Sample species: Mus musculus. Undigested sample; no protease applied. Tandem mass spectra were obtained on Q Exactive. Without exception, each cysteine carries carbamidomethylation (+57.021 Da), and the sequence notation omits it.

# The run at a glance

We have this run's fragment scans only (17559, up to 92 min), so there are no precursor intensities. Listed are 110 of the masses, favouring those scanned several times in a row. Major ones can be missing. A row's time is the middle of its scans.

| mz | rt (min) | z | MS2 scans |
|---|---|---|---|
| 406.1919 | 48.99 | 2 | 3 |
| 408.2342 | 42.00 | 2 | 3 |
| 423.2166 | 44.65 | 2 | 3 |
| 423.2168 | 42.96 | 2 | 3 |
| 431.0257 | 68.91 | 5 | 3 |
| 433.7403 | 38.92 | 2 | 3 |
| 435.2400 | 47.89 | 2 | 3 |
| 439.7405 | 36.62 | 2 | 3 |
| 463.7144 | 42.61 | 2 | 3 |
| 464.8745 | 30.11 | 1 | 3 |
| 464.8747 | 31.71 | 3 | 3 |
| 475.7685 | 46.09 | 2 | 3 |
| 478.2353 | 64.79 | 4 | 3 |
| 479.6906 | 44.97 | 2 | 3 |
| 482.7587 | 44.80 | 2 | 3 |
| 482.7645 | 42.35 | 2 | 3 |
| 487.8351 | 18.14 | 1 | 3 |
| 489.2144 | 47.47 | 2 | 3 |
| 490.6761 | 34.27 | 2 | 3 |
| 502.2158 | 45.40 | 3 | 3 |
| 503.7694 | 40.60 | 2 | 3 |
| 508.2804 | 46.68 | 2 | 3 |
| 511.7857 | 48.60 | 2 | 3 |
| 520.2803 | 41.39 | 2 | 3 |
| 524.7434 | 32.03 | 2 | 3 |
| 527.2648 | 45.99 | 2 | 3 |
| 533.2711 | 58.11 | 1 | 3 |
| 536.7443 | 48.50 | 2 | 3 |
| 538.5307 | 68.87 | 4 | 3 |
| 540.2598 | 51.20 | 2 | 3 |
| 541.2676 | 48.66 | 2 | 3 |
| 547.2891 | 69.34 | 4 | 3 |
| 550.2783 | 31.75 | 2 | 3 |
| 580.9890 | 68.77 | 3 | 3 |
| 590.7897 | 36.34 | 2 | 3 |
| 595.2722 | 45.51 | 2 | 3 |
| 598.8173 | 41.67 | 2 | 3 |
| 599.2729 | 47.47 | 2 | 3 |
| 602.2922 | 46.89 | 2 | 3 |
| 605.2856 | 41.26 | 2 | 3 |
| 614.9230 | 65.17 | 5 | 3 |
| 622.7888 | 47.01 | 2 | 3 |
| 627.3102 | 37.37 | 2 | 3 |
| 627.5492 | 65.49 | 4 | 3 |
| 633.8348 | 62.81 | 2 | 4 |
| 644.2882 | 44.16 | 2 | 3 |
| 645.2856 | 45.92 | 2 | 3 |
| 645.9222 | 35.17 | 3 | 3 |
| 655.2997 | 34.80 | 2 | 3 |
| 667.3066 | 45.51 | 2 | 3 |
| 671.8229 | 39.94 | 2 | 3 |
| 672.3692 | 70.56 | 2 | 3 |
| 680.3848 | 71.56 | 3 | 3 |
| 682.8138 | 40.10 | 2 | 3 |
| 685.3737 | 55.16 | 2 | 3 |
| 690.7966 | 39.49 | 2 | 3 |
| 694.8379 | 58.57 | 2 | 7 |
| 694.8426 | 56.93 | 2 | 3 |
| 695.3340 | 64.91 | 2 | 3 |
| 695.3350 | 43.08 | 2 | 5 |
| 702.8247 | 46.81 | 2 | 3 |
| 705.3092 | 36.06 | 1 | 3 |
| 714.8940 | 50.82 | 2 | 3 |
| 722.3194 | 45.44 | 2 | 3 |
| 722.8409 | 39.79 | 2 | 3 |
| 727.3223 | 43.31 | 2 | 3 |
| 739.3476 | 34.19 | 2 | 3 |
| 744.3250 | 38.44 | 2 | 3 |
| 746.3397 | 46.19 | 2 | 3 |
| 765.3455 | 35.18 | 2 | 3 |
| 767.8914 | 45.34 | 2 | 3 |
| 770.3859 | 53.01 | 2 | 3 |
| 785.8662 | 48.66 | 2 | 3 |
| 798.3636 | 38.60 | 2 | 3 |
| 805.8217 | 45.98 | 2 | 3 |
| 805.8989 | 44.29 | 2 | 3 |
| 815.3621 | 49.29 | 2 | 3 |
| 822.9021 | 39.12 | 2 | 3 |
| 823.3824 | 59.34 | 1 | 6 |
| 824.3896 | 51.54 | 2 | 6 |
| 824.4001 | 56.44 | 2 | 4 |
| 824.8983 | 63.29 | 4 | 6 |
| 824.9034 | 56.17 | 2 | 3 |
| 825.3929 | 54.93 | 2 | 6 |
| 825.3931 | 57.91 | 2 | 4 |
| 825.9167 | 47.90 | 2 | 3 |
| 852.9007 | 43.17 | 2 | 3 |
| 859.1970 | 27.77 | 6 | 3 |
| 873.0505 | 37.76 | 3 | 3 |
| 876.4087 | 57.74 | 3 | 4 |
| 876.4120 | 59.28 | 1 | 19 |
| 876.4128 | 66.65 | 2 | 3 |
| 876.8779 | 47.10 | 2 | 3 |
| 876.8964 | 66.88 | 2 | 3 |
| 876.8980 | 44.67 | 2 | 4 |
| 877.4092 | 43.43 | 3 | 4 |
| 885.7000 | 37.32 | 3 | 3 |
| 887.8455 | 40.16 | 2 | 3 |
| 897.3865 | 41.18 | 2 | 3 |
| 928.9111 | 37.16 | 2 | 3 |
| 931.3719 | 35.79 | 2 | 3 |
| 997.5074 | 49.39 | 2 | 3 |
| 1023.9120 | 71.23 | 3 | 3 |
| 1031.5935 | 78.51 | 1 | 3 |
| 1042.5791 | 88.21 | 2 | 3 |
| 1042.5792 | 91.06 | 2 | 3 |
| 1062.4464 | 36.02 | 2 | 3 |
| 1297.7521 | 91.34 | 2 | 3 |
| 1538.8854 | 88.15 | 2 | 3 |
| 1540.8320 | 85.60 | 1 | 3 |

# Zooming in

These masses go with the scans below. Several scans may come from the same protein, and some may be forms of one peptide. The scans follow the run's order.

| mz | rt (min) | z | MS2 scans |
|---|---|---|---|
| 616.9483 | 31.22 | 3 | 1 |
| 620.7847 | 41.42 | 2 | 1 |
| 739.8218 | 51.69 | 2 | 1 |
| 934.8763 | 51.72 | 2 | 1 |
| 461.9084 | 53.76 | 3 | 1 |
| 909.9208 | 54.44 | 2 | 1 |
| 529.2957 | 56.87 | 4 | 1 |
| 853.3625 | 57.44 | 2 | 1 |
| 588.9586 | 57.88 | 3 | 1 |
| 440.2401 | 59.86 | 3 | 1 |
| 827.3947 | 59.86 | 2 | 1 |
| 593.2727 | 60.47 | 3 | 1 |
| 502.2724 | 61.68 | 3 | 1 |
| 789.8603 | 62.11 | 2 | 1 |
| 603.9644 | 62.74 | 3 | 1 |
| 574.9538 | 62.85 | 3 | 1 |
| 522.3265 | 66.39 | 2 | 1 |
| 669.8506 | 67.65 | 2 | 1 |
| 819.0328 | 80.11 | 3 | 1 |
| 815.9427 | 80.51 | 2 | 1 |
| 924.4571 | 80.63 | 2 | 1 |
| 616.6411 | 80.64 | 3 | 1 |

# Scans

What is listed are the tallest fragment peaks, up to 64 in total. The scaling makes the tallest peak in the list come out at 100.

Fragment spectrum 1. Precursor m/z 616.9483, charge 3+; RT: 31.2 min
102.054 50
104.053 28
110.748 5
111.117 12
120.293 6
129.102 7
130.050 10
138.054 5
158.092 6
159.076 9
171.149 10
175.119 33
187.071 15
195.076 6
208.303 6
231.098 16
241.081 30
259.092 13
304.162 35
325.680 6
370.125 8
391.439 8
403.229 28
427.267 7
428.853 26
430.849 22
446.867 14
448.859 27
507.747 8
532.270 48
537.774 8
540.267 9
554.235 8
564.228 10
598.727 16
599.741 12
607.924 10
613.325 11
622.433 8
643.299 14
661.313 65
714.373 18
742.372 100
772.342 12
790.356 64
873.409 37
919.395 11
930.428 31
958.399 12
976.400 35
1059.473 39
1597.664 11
Assignment: VVREEEMGEEEEVER
Certainty: almost certain, 99%
Labelled peaks: y1 175.119, y2 304.162, y3 403.229, y4 532.270, y5 661.313, y6 790.356, y7 919.395, y9^2 554.235, b5 613.325, b6 742.372, b7 873.409, b8 930.428, b9 1059.473, y1-NH3 158.092, y5-H2O 643.299, y6-H2O 772.342, y8-H2O 958.399, a2 171.149, a6 714.373, int. GE-CO 159.076, int. GE 187.071, int. EE-CO 231.098, int. EE-H2O 241.081, int. EE 259.092, immonium E 102.054, immonium M 104.053

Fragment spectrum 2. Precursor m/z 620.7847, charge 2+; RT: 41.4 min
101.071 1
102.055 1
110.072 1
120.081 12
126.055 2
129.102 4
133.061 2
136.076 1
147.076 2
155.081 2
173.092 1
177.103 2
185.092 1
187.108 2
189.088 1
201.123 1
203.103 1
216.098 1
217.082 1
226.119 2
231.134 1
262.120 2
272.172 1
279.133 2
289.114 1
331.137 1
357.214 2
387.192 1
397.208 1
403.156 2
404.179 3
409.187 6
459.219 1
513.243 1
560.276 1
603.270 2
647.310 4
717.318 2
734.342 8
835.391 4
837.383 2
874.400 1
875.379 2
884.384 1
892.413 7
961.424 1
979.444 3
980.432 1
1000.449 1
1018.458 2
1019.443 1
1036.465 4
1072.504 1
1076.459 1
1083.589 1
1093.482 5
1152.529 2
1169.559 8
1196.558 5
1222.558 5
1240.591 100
Assignment: FGGSGTSSRPSSN
Certainty: highly likely, 90%
Labelled peaks: y1 133.061, y4 404.179, y5 560.276, y6 647.310, y7 734.342, y8 835.391, y9 892.413, y10 979.444, y11 1036.465, y12 1093.482, b3 262.120, b9 837.383, y3-H2O 289.114, y7-NH3 717.318, y9-H2O 874.400, y9-NH3 875.379, y10-H2O 961.424, y11-H2O 1018.458, y11-NH3 1019.443, y12-NH3 1076.459, b4-H2O 331.137, a2 177.103, immonium F 120.081

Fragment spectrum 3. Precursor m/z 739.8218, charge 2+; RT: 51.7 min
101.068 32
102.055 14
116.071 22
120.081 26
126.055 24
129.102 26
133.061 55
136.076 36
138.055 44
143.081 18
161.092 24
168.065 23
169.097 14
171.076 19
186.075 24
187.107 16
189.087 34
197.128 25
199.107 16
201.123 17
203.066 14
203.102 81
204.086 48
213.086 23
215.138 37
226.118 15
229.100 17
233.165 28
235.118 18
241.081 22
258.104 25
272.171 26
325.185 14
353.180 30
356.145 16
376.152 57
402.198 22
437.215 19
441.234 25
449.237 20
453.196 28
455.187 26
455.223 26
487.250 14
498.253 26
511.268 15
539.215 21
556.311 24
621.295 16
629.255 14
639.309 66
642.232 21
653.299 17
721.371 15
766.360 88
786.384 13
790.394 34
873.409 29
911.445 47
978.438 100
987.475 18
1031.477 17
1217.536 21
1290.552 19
Assignment: STGSDSASFPHTTPS
Certainty: highly likely, 90%
Labelled peaks: y2 203.102, y6 639.309, y7 786.384, y8 873.409, y10 1031.477, y13 1290.552, b2 189.087, y6-H2O 621.295, b2-H2O 171.076, a2 161.092, int. PHTT 437.215, immonium F 120.081

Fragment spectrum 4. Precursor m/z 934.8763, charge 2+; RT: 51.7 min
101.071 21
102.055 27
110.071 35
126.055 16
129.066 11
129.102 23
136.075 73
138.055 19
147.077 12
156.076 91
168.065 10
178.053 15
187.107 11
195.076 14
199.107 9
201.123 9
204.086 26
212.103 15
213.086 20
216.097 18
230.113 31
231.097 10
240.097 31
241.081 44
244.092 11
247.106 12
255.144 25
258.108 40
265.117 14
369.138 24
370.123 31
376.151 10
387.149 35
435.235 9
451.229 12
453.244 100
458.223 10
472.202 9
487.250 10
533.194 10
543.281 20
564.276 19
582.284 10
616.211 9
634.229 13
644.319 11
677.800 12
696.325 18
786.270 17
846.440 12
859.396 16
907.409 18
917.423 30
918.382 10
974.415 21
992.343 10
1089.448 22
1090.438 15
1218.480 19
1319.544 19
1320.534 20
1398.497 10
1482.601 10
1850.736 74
Assignment: QEEYTEDDYNEPTVH
Certainty: almost certain, 99%
Labelled peaks: y1 156.076, y2 255.144, y4 453.244, y5 582.284, y6 696.325, y7 859.396, y8 974.415, y9 1089.448, y10 1218.480, y11 1319.544, y12 1482.601, b2 258.108, b3 387.149, y4-H2O 435.235, y5-H2O 564.276, b2-H2O 240.097, b2-NH3 241.081, b3-H2O 369.138, b3-NH3 370.123, b4-NH3 533.194, b5-NH3 634.229, b8-H2O 992.343, b11-H2O 1398.497, a1 101.071, a2 230.113, int. PT 199.107, int. TV 201.123, int. TE-H2O 213.086, int. NE-CO 216.097, int. TE 231.097, int. NE 244.092, int. YT-H2O 247.106, int. YT 265.117, immonium E 102.055, immonium H 110.071, immonium Y 136.075

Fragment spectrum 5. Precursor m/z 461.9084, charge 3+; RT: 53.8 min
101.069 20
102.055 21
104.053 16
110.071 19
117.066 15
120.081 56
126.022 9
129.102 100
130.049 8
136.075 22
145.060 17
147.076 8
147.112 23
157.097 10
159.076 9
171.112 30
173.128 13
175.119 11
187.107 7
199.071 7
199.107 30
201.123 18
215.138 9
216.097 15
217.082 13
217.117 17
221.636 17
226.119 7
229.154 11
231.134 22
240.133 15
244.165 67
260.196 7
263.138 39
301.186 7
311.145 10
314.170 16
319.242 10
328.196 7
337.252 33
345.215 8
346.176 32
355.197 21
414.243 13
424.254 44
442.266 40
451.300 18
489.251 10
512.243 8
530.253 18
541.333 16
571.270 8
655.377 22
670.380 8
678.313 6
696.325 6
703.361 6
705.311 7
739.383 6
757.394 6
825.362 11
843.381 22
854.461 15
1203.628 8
Assignment: GSQKEPSEVPTPK
Certainty: almost certain, 99%
Labelled peaks: y1 147.112, y2 244.165, y3 345.215, y4 442.266, y4^2 221.636, y5 541.333, y6 670.380, y8 854.461, b2 145.060, b5 530.253, b8 843.381, y1-H2O 129.102, y4-H2O 424.254, b5-H2O 512.243, b7-H2O 696.325, a2 117.066, int. KEP 355.197, immonium E 102.055

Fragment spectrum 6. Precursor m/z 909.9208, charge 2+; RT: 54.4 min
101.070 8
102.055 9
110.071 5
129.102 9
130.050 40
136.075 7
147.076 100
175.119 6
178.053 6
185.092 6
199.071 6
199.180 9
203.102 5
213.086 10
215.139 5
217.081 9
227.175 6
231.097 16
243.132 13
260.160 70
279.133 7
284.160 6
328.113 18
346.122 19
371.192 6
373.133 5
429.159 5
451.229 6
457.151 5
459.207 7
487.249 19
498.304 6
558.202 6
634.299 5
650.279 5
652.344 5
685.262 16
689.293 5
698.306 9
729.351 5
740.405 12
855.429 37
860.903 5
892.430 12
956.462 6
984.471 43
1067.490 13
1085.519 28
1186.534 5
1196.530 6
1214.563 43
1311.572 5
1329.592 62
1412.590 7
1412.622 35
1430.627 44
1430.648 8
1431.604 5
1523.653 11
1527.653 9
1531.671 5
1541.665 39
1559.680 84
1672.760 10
Assignment: LLDRNQDETEDTELQ
Certainty: almost certain, 99%
Labelled peaks: y1 147.076, y2 260.160, b2 227.175, b4 498.304, b6 740.405, b7 855.429, b8 984.471, b9 1085.519, b10 1214.563, b11 1329.592, b12 1430.648, b13 1559.680, b14 1672.760, y1-NH3 130.050, y2-NH3 243.132, y3-H2O 371.192, b11-H2O 1311.572, b12-H2O 1412.622, b13-H2O 1541.665, a2 199.180, int. DT-H2O 199.071, int. ET-CO 203.102, int. ET-H2O 213.086, int. DT 217.081, int. ET 231.097, int. DET-H2O 328.113, int. DET 346.122, int. QDE 373.133, int. DTEL 459.207, immonium Q 101.070, immonium E 102.055

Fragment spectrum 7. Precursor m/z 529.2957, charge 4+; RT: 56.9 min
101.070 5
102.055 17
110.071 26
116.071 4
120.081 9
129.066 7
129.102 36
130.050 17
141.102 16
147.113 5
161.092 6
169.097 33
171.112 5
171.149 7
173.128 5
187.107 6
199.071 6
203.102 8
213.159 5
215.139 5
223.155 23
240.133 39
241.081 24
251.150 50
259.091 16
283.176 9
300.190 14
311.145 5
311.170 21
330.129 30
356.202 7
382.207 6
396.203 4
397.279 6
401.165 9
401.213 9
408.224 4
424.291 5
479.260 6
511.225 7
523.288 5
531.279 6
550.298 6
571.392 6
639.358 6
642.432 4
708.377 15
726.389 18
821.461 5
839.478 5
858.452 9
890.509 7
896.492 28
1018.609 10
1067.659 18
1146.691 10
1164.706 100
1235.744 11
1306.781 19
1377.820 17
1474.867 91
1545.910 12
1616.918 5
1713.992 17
Assignment: (ac)-SEAAPAAPAAAPPAEKAPAKKK
Certainty: almost certain, 99%
Labelled peaks: y1 147.113, y5 571.392, y6 642.432, y10 1067.659, y11 1164.706, y12 1235.744, y13 1306.781, y14 1377.820, y15 1474.867, y16 1545.910, y18 1713.992, b1 130.050, b2 259.091, b3 330.129, b4 401.165, y1-H2O 129.102, y11-H2O 1146.691, b2-H2O 241.081, a1 102.055, int. AP-CO 141.102, int. AP 169.097, int. AAP 240.133, int. AAPA 311.170, int. PAAPA 408.224, int. PAAPAA 479.260, int. PPAEK 523.288

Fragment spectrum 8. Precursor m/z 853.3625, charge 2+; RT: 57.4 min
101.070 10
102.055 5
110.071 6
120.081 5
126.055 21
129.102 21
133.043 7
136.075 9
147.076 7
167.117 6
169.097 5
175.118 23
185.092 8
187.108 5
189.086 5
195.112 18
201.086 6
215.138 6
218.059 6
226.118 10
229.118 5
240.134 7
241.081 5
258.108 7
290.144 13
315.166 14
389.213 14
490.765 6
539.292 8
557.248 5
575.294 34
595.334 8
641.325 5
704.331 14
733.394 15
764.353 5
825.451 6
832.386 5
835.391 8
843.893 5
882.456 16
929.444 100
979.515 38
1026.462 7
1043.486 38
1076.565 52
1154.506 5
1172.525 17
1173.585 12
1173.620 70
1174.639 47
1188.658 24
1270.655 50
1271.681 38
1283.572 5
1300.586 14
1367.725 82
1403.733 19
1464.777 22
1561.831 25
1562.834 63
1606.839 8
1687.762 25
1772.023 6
Assignment: TSGCQENPQEWVDR
Certainty: almost certain, 99%
Labelled peaks: y1 175.118, y2 290.144, y3 389.213, y4 575.294, y5 704.331, y6 832.386, y7 929.444, y8 1043.486, y9 1172.525, y10 1300.586, b2 189.086, y8-NH3 1026.462, y9-H2O 1154.506, y10-NH3 1283.572, immonium Q 101.070, immonium E 102.055, immonium C(cam) 133.043

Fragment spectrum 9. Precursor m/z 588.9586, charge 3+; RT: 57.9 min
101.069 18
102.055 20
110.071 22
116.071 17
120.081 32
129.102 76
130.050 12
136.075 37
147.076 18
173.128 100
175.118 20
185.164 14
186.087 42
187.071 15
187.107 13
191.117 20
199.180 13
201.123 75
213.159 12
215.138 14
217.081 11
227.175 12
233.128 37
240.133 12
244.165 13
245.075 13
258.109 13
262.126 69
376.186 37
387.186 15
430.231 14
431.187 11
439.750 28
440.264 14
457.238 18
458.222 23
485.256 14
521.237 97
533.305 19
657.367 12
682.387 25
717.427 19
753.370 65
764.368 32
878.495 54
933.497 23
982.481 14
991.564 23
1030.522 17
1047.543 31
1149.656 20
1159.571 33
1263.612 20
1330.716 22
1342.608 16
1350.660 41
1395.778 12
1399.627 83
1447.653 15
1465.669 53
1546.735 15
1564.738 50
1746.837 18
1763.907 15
Assignment: SLVDSSENSEAITKER
Certainty: almost certain, 99%
Labelled peaks: y1 175.118, y4 533.305, y6 717.427, y8 933.497, y9 1047.543, y11 1263.612, y13 1465.669, y14 1564.738, b2 201.123, y9-NH3 1030.522, y13-H2O 1447.653, y14-H2O 1546.735, a2 173.128, immonium E 102.055

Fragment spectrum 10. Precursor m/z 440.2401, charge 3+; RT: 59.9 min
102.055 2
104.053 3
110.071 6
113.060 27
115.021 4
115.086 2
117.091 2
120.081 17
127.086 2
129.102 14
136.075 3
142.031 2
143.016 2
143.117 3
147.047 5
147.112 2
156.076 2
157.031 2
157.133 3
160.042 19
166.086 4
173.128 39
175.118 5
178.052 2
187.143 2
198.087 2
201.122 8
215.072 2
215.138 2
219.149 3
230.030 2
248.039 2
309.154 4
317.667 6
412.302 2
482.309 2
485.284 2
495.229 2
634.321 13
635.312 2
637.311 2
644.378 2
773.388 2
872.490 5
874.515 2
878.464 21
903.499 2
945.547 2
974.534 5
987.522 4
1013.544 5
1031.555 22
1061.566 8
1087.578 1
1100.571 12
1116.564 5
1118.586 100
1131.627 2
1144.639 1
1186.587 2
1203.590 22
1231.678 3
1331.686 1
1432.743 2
Assignment: SLGSALRPSTSRS
Certainty: almost certain, 99%
Labelled peaks: y6 634.321, y8 903.499, y9 974.534, y10 1061.566, y11 1118.586, y12 1231.678, b2 201.122, y7-NH3 773.388, y11-H2O 1100.571, a2 173.128

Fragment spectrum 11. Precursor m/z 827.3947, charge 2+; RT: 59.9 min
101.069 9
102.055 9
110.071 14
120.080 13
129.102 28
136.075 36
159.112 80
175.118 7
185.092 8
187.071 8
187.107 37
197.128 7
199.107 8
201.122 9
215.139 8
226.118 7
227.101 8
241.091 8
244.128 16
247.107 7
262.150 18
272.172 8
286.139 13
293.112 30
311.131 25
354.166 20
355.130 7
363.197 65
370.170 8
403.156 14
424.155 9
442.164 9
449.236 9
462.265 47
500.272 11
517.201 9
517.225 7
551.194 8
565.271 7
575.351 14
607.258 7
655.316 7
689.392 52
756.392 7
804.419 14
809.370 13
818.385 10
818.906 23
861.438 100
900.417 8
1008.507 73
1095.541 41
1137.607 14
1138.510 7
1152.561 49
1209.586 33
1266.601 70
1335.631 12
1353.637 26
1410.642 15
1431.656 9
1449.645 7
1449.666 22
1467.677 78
Assignment: SVGGSGGGSFGDNLVTRS
Certainty: almost certain, 99%
Labelled peaks: y2 262.150, y3 363.197, y4 462.265, y5 575.351, y6 689.392, y7 804.419, y8 861.438, y9 1008.507, y10 1095.541, y11 1152.561, y12 1209.586, y13 1266.601, y14 1353.637, y16 1467.677, b2 187.107, b3 244.128, y14-H2O 1335.631, y16-H2O 1449.666, b3-H2O 226.118, b5-H2O 370.170, a2 159.112, p-H2O^2 818.385, int. VT 201.122, immonium F 120.080

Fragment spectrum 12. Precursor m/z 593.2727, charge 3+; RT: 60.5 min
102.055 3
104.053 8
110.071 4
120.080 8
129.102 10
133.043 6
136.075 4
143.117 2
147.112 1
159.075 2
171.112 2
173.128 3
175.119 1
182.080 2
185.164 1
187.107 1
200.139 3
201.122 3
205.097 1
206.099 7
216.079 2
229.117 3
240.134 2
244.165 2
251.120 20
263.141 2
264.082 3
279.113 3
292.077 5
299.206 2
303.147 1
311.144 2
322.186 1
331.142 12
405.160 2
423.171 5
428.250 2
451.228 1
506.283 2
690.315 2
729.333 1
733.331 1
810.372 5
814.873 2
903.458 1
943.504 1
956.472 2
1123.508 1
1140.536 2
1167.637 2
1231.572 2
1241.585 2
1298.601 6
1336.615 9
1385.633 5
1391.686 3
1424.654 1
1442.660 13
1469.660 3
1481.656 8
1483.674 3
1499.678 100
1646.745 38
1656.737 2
Assignment: MFGGSGTSSRPSSNRSY
Certainty: highly likely, 90%
Labelled peaks: y1 182.080, y7 810.372, y10 1140.536, y11 1241.585, y12 1298.601, y13 1385.633, y14 1442.660, y15 1499.678, y16 1646.745, b2 279.113, y10-NH3 1123.508, y14-H2O 1424.654, y15-H2O 1481.656, y16-H2O^2 814.873, a2 251.120, int. GT 159.075, int. FG 205.097, immonium M 104.053, immonium F 120.080, immonium Y 136.075

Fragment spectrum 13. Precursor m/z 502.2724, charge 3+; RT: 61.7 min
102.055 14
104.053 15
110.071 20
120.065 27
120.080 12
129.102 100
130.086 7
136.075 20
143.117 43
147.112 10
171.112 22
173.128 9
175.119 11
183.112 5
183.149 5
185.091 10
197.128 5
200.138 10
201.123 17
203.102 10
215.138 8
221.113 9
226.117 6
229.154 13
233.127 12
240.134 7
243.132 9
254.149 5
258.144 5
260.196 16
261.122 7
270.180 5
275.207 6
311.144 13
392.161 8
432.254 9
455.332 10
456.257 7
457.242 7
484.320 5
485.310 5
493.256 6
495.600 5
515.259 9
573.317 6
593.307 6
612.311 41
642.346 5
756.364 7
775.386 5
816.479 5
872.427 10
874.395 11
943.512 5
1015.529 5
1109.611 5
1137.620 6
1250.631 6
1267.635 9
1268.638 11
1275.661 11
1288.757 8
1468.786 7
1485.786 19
Assignment: AVVKLEGDNKMVTT
Certainty: highly likely, 90%
Labelled peaks: y1 120.065, y2 221.113, b2 171.112, b3 270.180, y1-H2O 102.055, y2-H2O 203.102, a2 143.117, immonium M 104.053

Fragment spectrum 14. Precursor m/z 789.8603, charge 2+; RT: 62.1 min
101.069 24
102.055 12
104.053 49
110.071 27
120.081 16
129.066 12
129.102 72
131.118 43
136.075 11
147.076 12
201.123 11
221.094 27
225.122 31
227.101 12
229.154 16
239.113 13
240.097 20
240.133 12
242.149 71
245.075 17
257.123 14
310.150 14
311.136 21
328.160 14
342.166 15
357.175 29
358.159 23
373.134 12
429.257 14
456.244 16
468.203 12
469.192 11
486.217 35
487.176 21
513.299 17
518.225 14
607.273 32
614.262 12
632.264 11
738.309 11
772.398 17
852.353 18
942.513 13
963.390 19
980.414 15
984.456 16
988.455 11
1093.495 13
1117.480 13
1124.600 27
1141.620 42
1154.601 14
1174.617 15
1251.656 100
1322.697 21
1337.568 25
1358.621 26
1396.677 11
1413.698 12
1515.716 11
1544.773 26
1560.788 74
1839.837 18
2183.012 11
Assignment: LQDEIQNMKEEMA
Certainty: almost certain, 99%
Labelled peaks: y2 221.094, y5 607.273, y6 738.309, y7 852.353, y8 980.414, y9 1093.495, y11 1337.568, b2 242.149, b3 357.175, b4 486.217, b11 1358.621, y8-NH3 963.390, b2-NH3 225.122, b4-H2O 468.203, b4-NH3 469.192, int. DEI 358.159, int. QDE 373.134, int. MKEE 518.225, immonium Q 101.069, immonium E 102.055, immonium M 104.053

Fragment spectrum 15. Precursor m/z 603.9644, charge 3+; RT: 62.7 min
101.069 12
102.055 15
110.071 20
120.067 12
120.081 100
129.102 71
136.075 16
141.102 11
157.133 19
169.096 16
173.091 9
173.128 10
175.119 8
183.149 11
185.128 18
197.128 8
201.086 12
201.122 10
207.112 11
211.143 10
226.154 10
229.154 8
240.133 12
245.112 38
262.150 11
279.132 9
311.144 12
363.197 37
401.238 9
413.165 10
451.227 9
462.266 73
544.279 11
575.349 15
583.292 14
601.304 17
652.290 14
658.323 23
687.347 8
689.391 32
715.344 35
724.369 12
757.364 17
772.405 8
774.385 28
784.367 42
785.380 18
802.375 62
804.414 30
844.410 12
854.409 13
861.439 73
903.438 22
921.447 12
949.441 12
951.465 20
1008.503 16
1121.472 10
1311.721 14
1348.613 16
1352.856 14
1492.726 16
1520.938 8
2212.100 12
Relative to scan 11, this peptide measures about 156.10 Da heavier. Recurring here: that scan's y2, y3, y4, y5, y6, y7, y8 and y9.
Assignment: RSVGGSGGGSFGDNLVTRS
Certainty: almost certain, 99%
Labelled peaks: y2 262.150, y3 363.197, y4 462.266, y5 575.349, y6 689.391, y7 804.414, y8 861.439, y9 1008.503, b6 544.279, b7 601.304, b8 658.323, b9 715.344, b10 802.375, b11 949.441, b13 1121.472, b15 1348.613, y8-NH3 844.410, b7-H2O 583.292, b10-H2O 784.367, a9 687.347, a10 774.385, a11 921.447, int. VT-CO 173.128, int. VT 201.122, immonium F 120.081

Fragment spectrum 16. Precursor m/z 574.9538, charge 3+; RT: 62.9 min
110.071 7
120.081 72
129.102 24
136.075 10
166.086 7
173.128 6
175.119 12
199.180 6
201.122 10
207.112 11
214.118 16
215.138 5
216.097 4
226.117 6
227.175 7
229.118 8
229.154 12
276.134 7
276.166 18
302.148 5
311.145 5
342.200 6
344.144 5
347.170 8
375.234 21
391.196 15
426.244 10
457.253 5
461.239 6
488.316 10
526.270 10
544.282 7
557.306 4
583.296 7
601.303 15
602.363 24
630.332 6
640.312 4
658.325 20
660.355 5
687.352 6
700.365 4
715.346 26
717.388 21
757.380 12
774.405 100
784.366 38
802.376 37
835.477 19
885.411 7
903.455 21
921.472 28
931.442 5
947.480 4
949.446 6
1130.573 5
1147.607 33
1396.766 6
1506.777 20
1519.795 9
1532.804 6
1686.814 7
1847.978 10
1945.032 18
Relative to scan 15, the neutral mass is about 87.03 Da lighter. Recurring here: that scan's b6, b7, b8, b9, b10 and b11. Moved by the same mass: that scan's y2 to 175.119 (y1 here), y3 to 276.166 (y2 here), y4 to 375.234 (y3 here), y5 to 488.316 (y4 here), y6 to 602.363 (y5 here).
Assignment: RSVGGSGGGSFGDNLVTR
Certainty: almost certain, 99%
Labelled peaks: y1 175.119, y2 276.166, y3 375.234, y4 488.316, y5 602.363, y6 717.388, y7 774.405, y8 921.472, y8^2 461.239, b5 457.253, b6 544.282, b7 601.303, b8 658.325, b9 715.346, b10 802.376, b11 949.446, y6-NH3 700.365, y7-NH3 757.380, y8-H2O 903.455, b6-H2O 526.270, b7-H2O 583.296, b8-H2O 640.312, b10-H2O 784.366, b11-H2O 931.442, a8 630.332, a9 687.352, int. VT-CO 173.128, int. VT 201.122, int. VGG 214.118, immonium F 120.081

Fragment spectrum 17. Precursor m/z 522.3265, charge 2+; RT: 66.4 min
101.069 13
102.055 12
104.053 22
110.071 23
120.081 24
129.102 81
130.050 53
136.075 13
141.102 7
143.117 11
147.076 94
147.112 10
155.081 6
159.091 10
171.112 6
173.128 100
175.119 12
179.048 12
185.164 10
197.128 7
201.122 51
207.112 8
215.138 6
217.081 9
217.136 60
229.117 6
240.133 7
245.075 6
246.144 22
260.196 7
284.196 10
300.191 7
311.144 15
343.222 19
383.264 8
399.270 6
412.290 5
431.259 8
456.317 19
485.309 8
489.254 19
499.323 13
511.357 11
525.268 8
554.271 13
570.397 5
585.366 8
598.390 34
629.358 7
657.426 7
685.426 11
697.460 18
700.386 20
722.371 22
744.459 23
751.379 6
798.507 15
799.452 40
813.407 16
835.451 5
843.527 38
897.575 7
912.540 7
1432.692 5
Assignment: SLVSKGILVQ
Certainty: highly likely, 95%
Labelled peaks: y1 147.076, y2 246.144, y6 657.426, y7 744.459, y8 843.527, b2 201.122, b3 300.191, b7 685.426, b8 798.507, b9 897.575, y1-NH3 130.050, y2-NH3 229.117, a2 173.128, int. GIL 284.196, int. GILV 383.264, int. KGIL 412.290

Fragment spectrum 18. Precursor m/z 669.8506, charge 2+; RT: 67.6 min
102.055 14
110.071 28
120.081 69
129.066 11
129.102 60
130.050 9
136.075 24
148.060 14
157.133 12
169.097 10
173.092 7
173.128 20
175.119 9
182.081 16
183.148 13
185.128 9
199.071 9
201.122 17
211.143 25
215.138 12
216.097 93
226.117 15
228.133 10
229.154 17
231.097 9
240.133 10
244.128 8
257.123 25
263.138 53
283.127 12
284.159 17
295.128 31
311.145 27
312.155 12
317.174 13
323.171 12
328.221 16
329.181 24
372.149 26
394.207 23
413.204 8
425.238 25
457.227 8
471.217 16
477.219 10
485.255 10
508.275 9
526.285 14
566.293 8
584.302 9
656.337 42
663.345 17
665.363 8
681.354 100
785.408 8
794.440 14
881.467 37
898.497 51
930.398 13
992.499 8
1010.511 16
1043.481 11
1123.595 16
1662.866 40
Assignment: TNLESLPLVDTH
Certainty: almost certain, 99%
Labelled peaks: y2 257.123, y3 372.149, y4 471.217, y5 584.302, y6 681.354, y7 794.440, y8 881.467, y9 1010.511, y10 1123.595, b2 216.097, b3 329.181, y5-H2O 566.293, y6-H2O 663.345, y9-H2O 992.499, b2-NH3 199.071, b3-NH3 312.155, int. PLVD 425.238, int. PLVDT 526.285, immonium E 102.055, immonium H 110.071

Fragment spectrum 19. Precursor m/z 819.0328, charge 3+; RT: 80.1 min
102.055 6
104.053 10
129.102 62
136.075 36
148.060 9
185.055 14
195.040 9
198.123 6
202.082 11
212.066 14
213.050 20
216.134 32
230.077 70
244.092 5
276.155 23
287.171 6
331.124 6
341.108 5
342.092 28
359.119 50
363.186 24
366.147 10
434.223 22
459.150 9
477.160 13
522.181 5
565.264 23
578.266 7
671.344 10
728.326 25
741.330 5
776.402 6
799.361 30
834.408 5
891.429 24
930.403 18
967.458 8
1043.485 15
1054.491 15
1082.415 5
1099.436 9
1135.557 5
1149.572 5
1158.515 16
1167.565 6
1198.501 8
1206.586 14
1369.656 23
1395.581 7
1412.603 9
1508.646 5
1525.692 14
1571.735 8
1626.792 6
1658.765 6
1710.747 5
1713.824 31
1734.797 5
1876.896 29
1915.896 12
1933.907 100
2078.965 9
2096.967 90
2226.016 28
Assignment: DNEYGYSNRVVDLMAYMASKE
Certainty: almost certain, 99%
Labelled peaks: y1 148.060, y2 276.155, y3 363.186, y4 434.223, y5 565.264, y6 728.326, y7 799.361, y8 930.403, y9 1043.485, y10 1158.515, y14 1626.792, y15 1713.824, y16 1876.896, y17 1933.907, y17^2 967.458, y18 2096.967, y19 2226.016, b2 230.077, b3 359.119, b4 522.181, b9 1099.436, b10 1198.501, b12 1412.603, b13 1525.692, y17-H2O 1915.896, y18-H2O 2078.965, b2-H2O 212.066, b2-NH3 213.050, b3-H2O 341.108, b3-NH3 342.092, b9-NH3 1082.415, b12-NH3 1395.581, b15-NH3 1710.747, a2 202.082, a3 331.124, int. SK-H2O 198.123, int. SK 216.134, int. NE 244.092, int. ASK 287.171, int. MAY 366.147, immonium E 102.055, immonium M 104.053, immonium Y 136.075

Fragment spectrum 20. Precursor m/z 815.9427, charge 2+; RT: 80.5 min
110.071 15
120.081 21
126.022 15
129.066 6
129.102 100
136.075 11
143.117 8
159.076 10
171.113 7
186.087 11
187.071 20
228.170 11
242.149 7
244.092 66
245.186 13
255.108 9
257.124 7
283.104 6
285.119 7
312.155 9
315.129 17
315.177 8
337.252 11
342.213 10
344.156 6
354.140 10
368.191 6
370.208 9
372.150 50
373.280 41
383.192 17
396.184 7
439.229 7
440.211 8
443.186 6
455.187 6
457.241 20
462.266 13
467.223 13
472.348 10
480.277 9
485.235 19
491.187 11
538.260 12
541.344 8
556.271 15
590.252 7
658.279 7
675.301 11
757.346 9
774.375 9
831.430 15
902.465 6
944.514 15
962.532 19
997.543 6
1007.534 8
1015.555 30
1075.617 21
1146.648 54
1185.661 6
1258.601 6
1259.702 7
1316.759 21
Assignment: DAGAGIALNDNFVKLI
Certainty: almost certain, 99%
Labelled peaks: y2 245.186, y3 373.280, y4 472.348, y8 962.532, y9 1075.617, y10 1146.648, y12 1316.759, b2 187.071, b3 244.092, b4 315.129, b5 372.150, b6 485.235, b7 556.271, b13 1258.601, y8-H2O 944.514, b5-H2O 354.140, b6-H2O 467.223, b7-H2O 538.260, a2 159.076, a5 344.156, a6 457.241, int. AG 129.066, int. GI-CO 143.117, int. GI 171.113, int. GAG 186.087, int. VK 228.170, int. AGI 242.149, int. AGAG 257.124, int. NDNF 491.187, immonium F 120.081

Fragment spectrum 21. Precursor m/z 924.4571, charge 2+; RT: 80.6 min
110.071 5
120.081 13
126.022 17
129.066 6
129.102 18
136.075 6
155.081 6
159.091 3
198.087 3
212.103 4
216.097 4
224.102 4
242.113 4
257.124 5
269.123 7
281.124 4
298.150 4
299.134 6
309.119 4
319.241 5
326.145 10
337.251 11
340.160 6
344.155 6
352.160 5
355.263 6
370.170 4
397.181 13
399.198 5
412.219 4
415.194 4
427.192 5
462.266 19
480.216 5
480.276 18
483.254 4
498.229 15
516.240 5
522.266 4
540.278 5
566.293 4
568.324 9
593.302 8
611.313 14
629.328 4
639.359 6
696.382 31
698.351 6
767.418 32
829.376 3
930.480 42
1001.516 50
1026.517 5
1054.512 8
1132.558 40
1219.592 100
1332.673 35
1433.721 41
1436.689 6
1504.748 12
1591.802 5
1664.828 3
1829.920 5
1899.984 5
Assignment: AGAGSATLSMAYAGARFVF
Certainty: almost certain, 99%
Labelled peaks: y3 412.219, y4 568.324, y5 639.359, y6 696.382, y7 767.418, y8 930.480, y9 1001.516, y10 1132.558, y11 1219.592, y12 1332.673, y13 1433.721, y14 1504.748, y15 1591.802, b2 129.066, b4 257.124, b5 344.155, b6 415.194, b7 516.240, b8 629.328, b16 1436.689, b5-H2O 326.145, b6-H2O 397.181, b7-H2O 498.229, b8-H2O 611.313, b9-H2O 698.351, b18-H2O 1664.828, int. AGS-H2O 198.087, int. AGS 216.097, immonium F 120.081, immonium Y 136.075

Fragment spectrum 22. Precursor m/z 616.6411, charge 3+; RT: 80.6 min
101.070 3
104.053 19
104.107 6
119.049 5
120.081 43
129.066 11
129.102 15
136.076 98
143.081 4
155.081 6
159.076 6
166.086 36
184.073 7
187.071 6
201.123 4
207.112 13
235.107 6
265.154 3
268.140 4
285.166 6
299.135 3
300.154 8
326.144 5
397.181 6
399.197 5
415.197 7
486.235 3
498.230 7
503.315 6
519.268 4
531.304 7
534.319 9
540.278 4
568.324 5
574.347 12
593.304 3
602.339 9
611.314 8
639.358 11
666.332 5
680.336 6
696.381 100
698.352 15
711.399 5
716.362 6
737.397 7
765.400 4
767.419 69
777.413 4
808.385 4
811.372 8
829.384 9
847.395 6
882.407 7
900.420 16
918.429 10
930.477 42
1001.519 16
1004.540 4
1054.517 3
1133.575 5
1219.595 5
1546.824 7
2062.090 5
The same neutral mass as scan 21, in a different charge state and at about the same time. Recurring here: scan 21's b6, y4, y5, y6, y7, y8, y9 and y11.
Assignment: AGAGSATLSMAYAGARFVF
Certainty: almost certain, 99%
Labelled peaks: y1 166.086, y2 265.154, y4 568.324, y5 639.358, y6 696.381, y7 767.419, y8 930.477, y9 1001.519, y11 1219.595, b2 129.066, b6 415.197, b9 716.362, b10 847.395, b11 918.429, b5-H2O 326.144, b6-H2O 397.181, b7-H2O 498.230, b8-H2O 611.314, b9-H2O 698.352, b10-H2O 829.384, b11-H2O 900.420, a2 101.070, int. SA 159.076, int. LS 201.123, int. AY-CO 207.112, int. AY 235.107, int. GAR 285.166, immonium M 104.053, immonium F 120.081, immonium Y 136.076

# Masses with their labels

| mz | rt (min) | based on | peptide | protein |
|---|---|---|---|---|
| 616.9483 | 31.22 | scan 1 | VVREEEMGEEEEVER | Chd4 |
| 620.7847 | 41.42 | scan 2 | FGGSGTSSRPSSN | Vim |
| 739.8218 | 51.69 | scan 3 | STGSDSASFPHTTPS | Pcbp2 |
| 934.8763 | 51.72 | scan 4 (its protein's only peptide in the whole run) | QEEYTEDDYNEPTVH | Scrib (rests on one peptide) |
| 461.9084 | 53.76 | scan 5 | GSQKEPSEVPTPK | Hmga1 |
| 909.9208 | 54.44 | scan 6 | LLDRNQDETEDTELQ | Chd4 |
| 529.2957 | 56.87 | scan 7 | (ac)-SEAAPAAPAAAPPAEKAPAKKK | H1-2 |
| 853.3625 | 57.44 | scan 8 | TSGCQENPQEWVDR | Tor1aip1 |
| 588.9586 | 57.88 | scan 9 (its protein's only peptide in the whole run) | SLVDSSENSEAITKER | Aftph (rests on one peptide) |
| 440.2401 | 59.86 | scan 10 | SLGSALRPSTSRS | Vim |
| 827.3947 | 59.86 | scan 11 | SVGGSGGGSFGDNLVTRS | Lmna |
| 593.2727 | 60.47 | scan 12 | MFGGSGTSSRPSSNRSY | Vim |
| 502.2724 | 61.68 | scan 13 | AVVKLEGDNKMVTT | Fabp1 |
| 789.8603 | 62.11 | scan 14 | LQDEIQNMKEEMA | Vim |
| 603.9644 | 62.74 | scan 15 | RSVGGSGGGSFGDNLVTRS | Lmna |
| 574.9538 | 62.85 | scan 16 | RSVGGSGGGSFGDNLVTR | Lmna |
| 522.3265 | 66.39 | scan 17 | SLVSKGILVQ | H1-2 |
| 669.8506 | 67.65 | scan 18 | TNLESLPLVDTH | Vim |
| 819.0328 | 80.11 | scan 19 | DNEYGYSNRVVDLMAYMASKE | Gapdh |
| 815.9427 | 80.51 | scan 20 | DAGAGIALNDNFVKLI | Gapdh |
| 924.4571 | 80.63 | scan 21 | AGAGSATLSMAYAGARFVF | Mdh2 |
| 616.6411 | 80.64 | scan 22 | AGAGSATLSMAYAGARFVF | Mdh2 |

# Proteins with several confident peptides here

- Scans 1 and 6: 2 peptides of Chromodomain-helicase-DNA-binding protein 4 (Chd4, Q6PDQ2). These scans cover residues 1250-1264 and 1279-1293 of its 1915 residues.
- Scans 2, 10, 12, 14 and 18: 5 peptides of Vimentin (Vim, P20152). These scans cover residues 14-30, 39-51, 365-377 and 426-437 of its 466 residues.
- Scans 7 and 17: 2 peptides of Histone H1.2 (H1-2, P15864). These scans cover residues 2-23 and 86-95 of its 212 residues.
- Scans 11, 15 and 16: 3 peptides of Prelamin-A/C (Lmna, P48678). These scans cover residues 628-646 of its 665 residues.
- Scans 19 and 20: 2 peptides of Glyceraldehyde-3-phosphate dehydrogenase (Gapdh, P16858). These scans cover residues 294-309 and 313-333 of its 333 residues.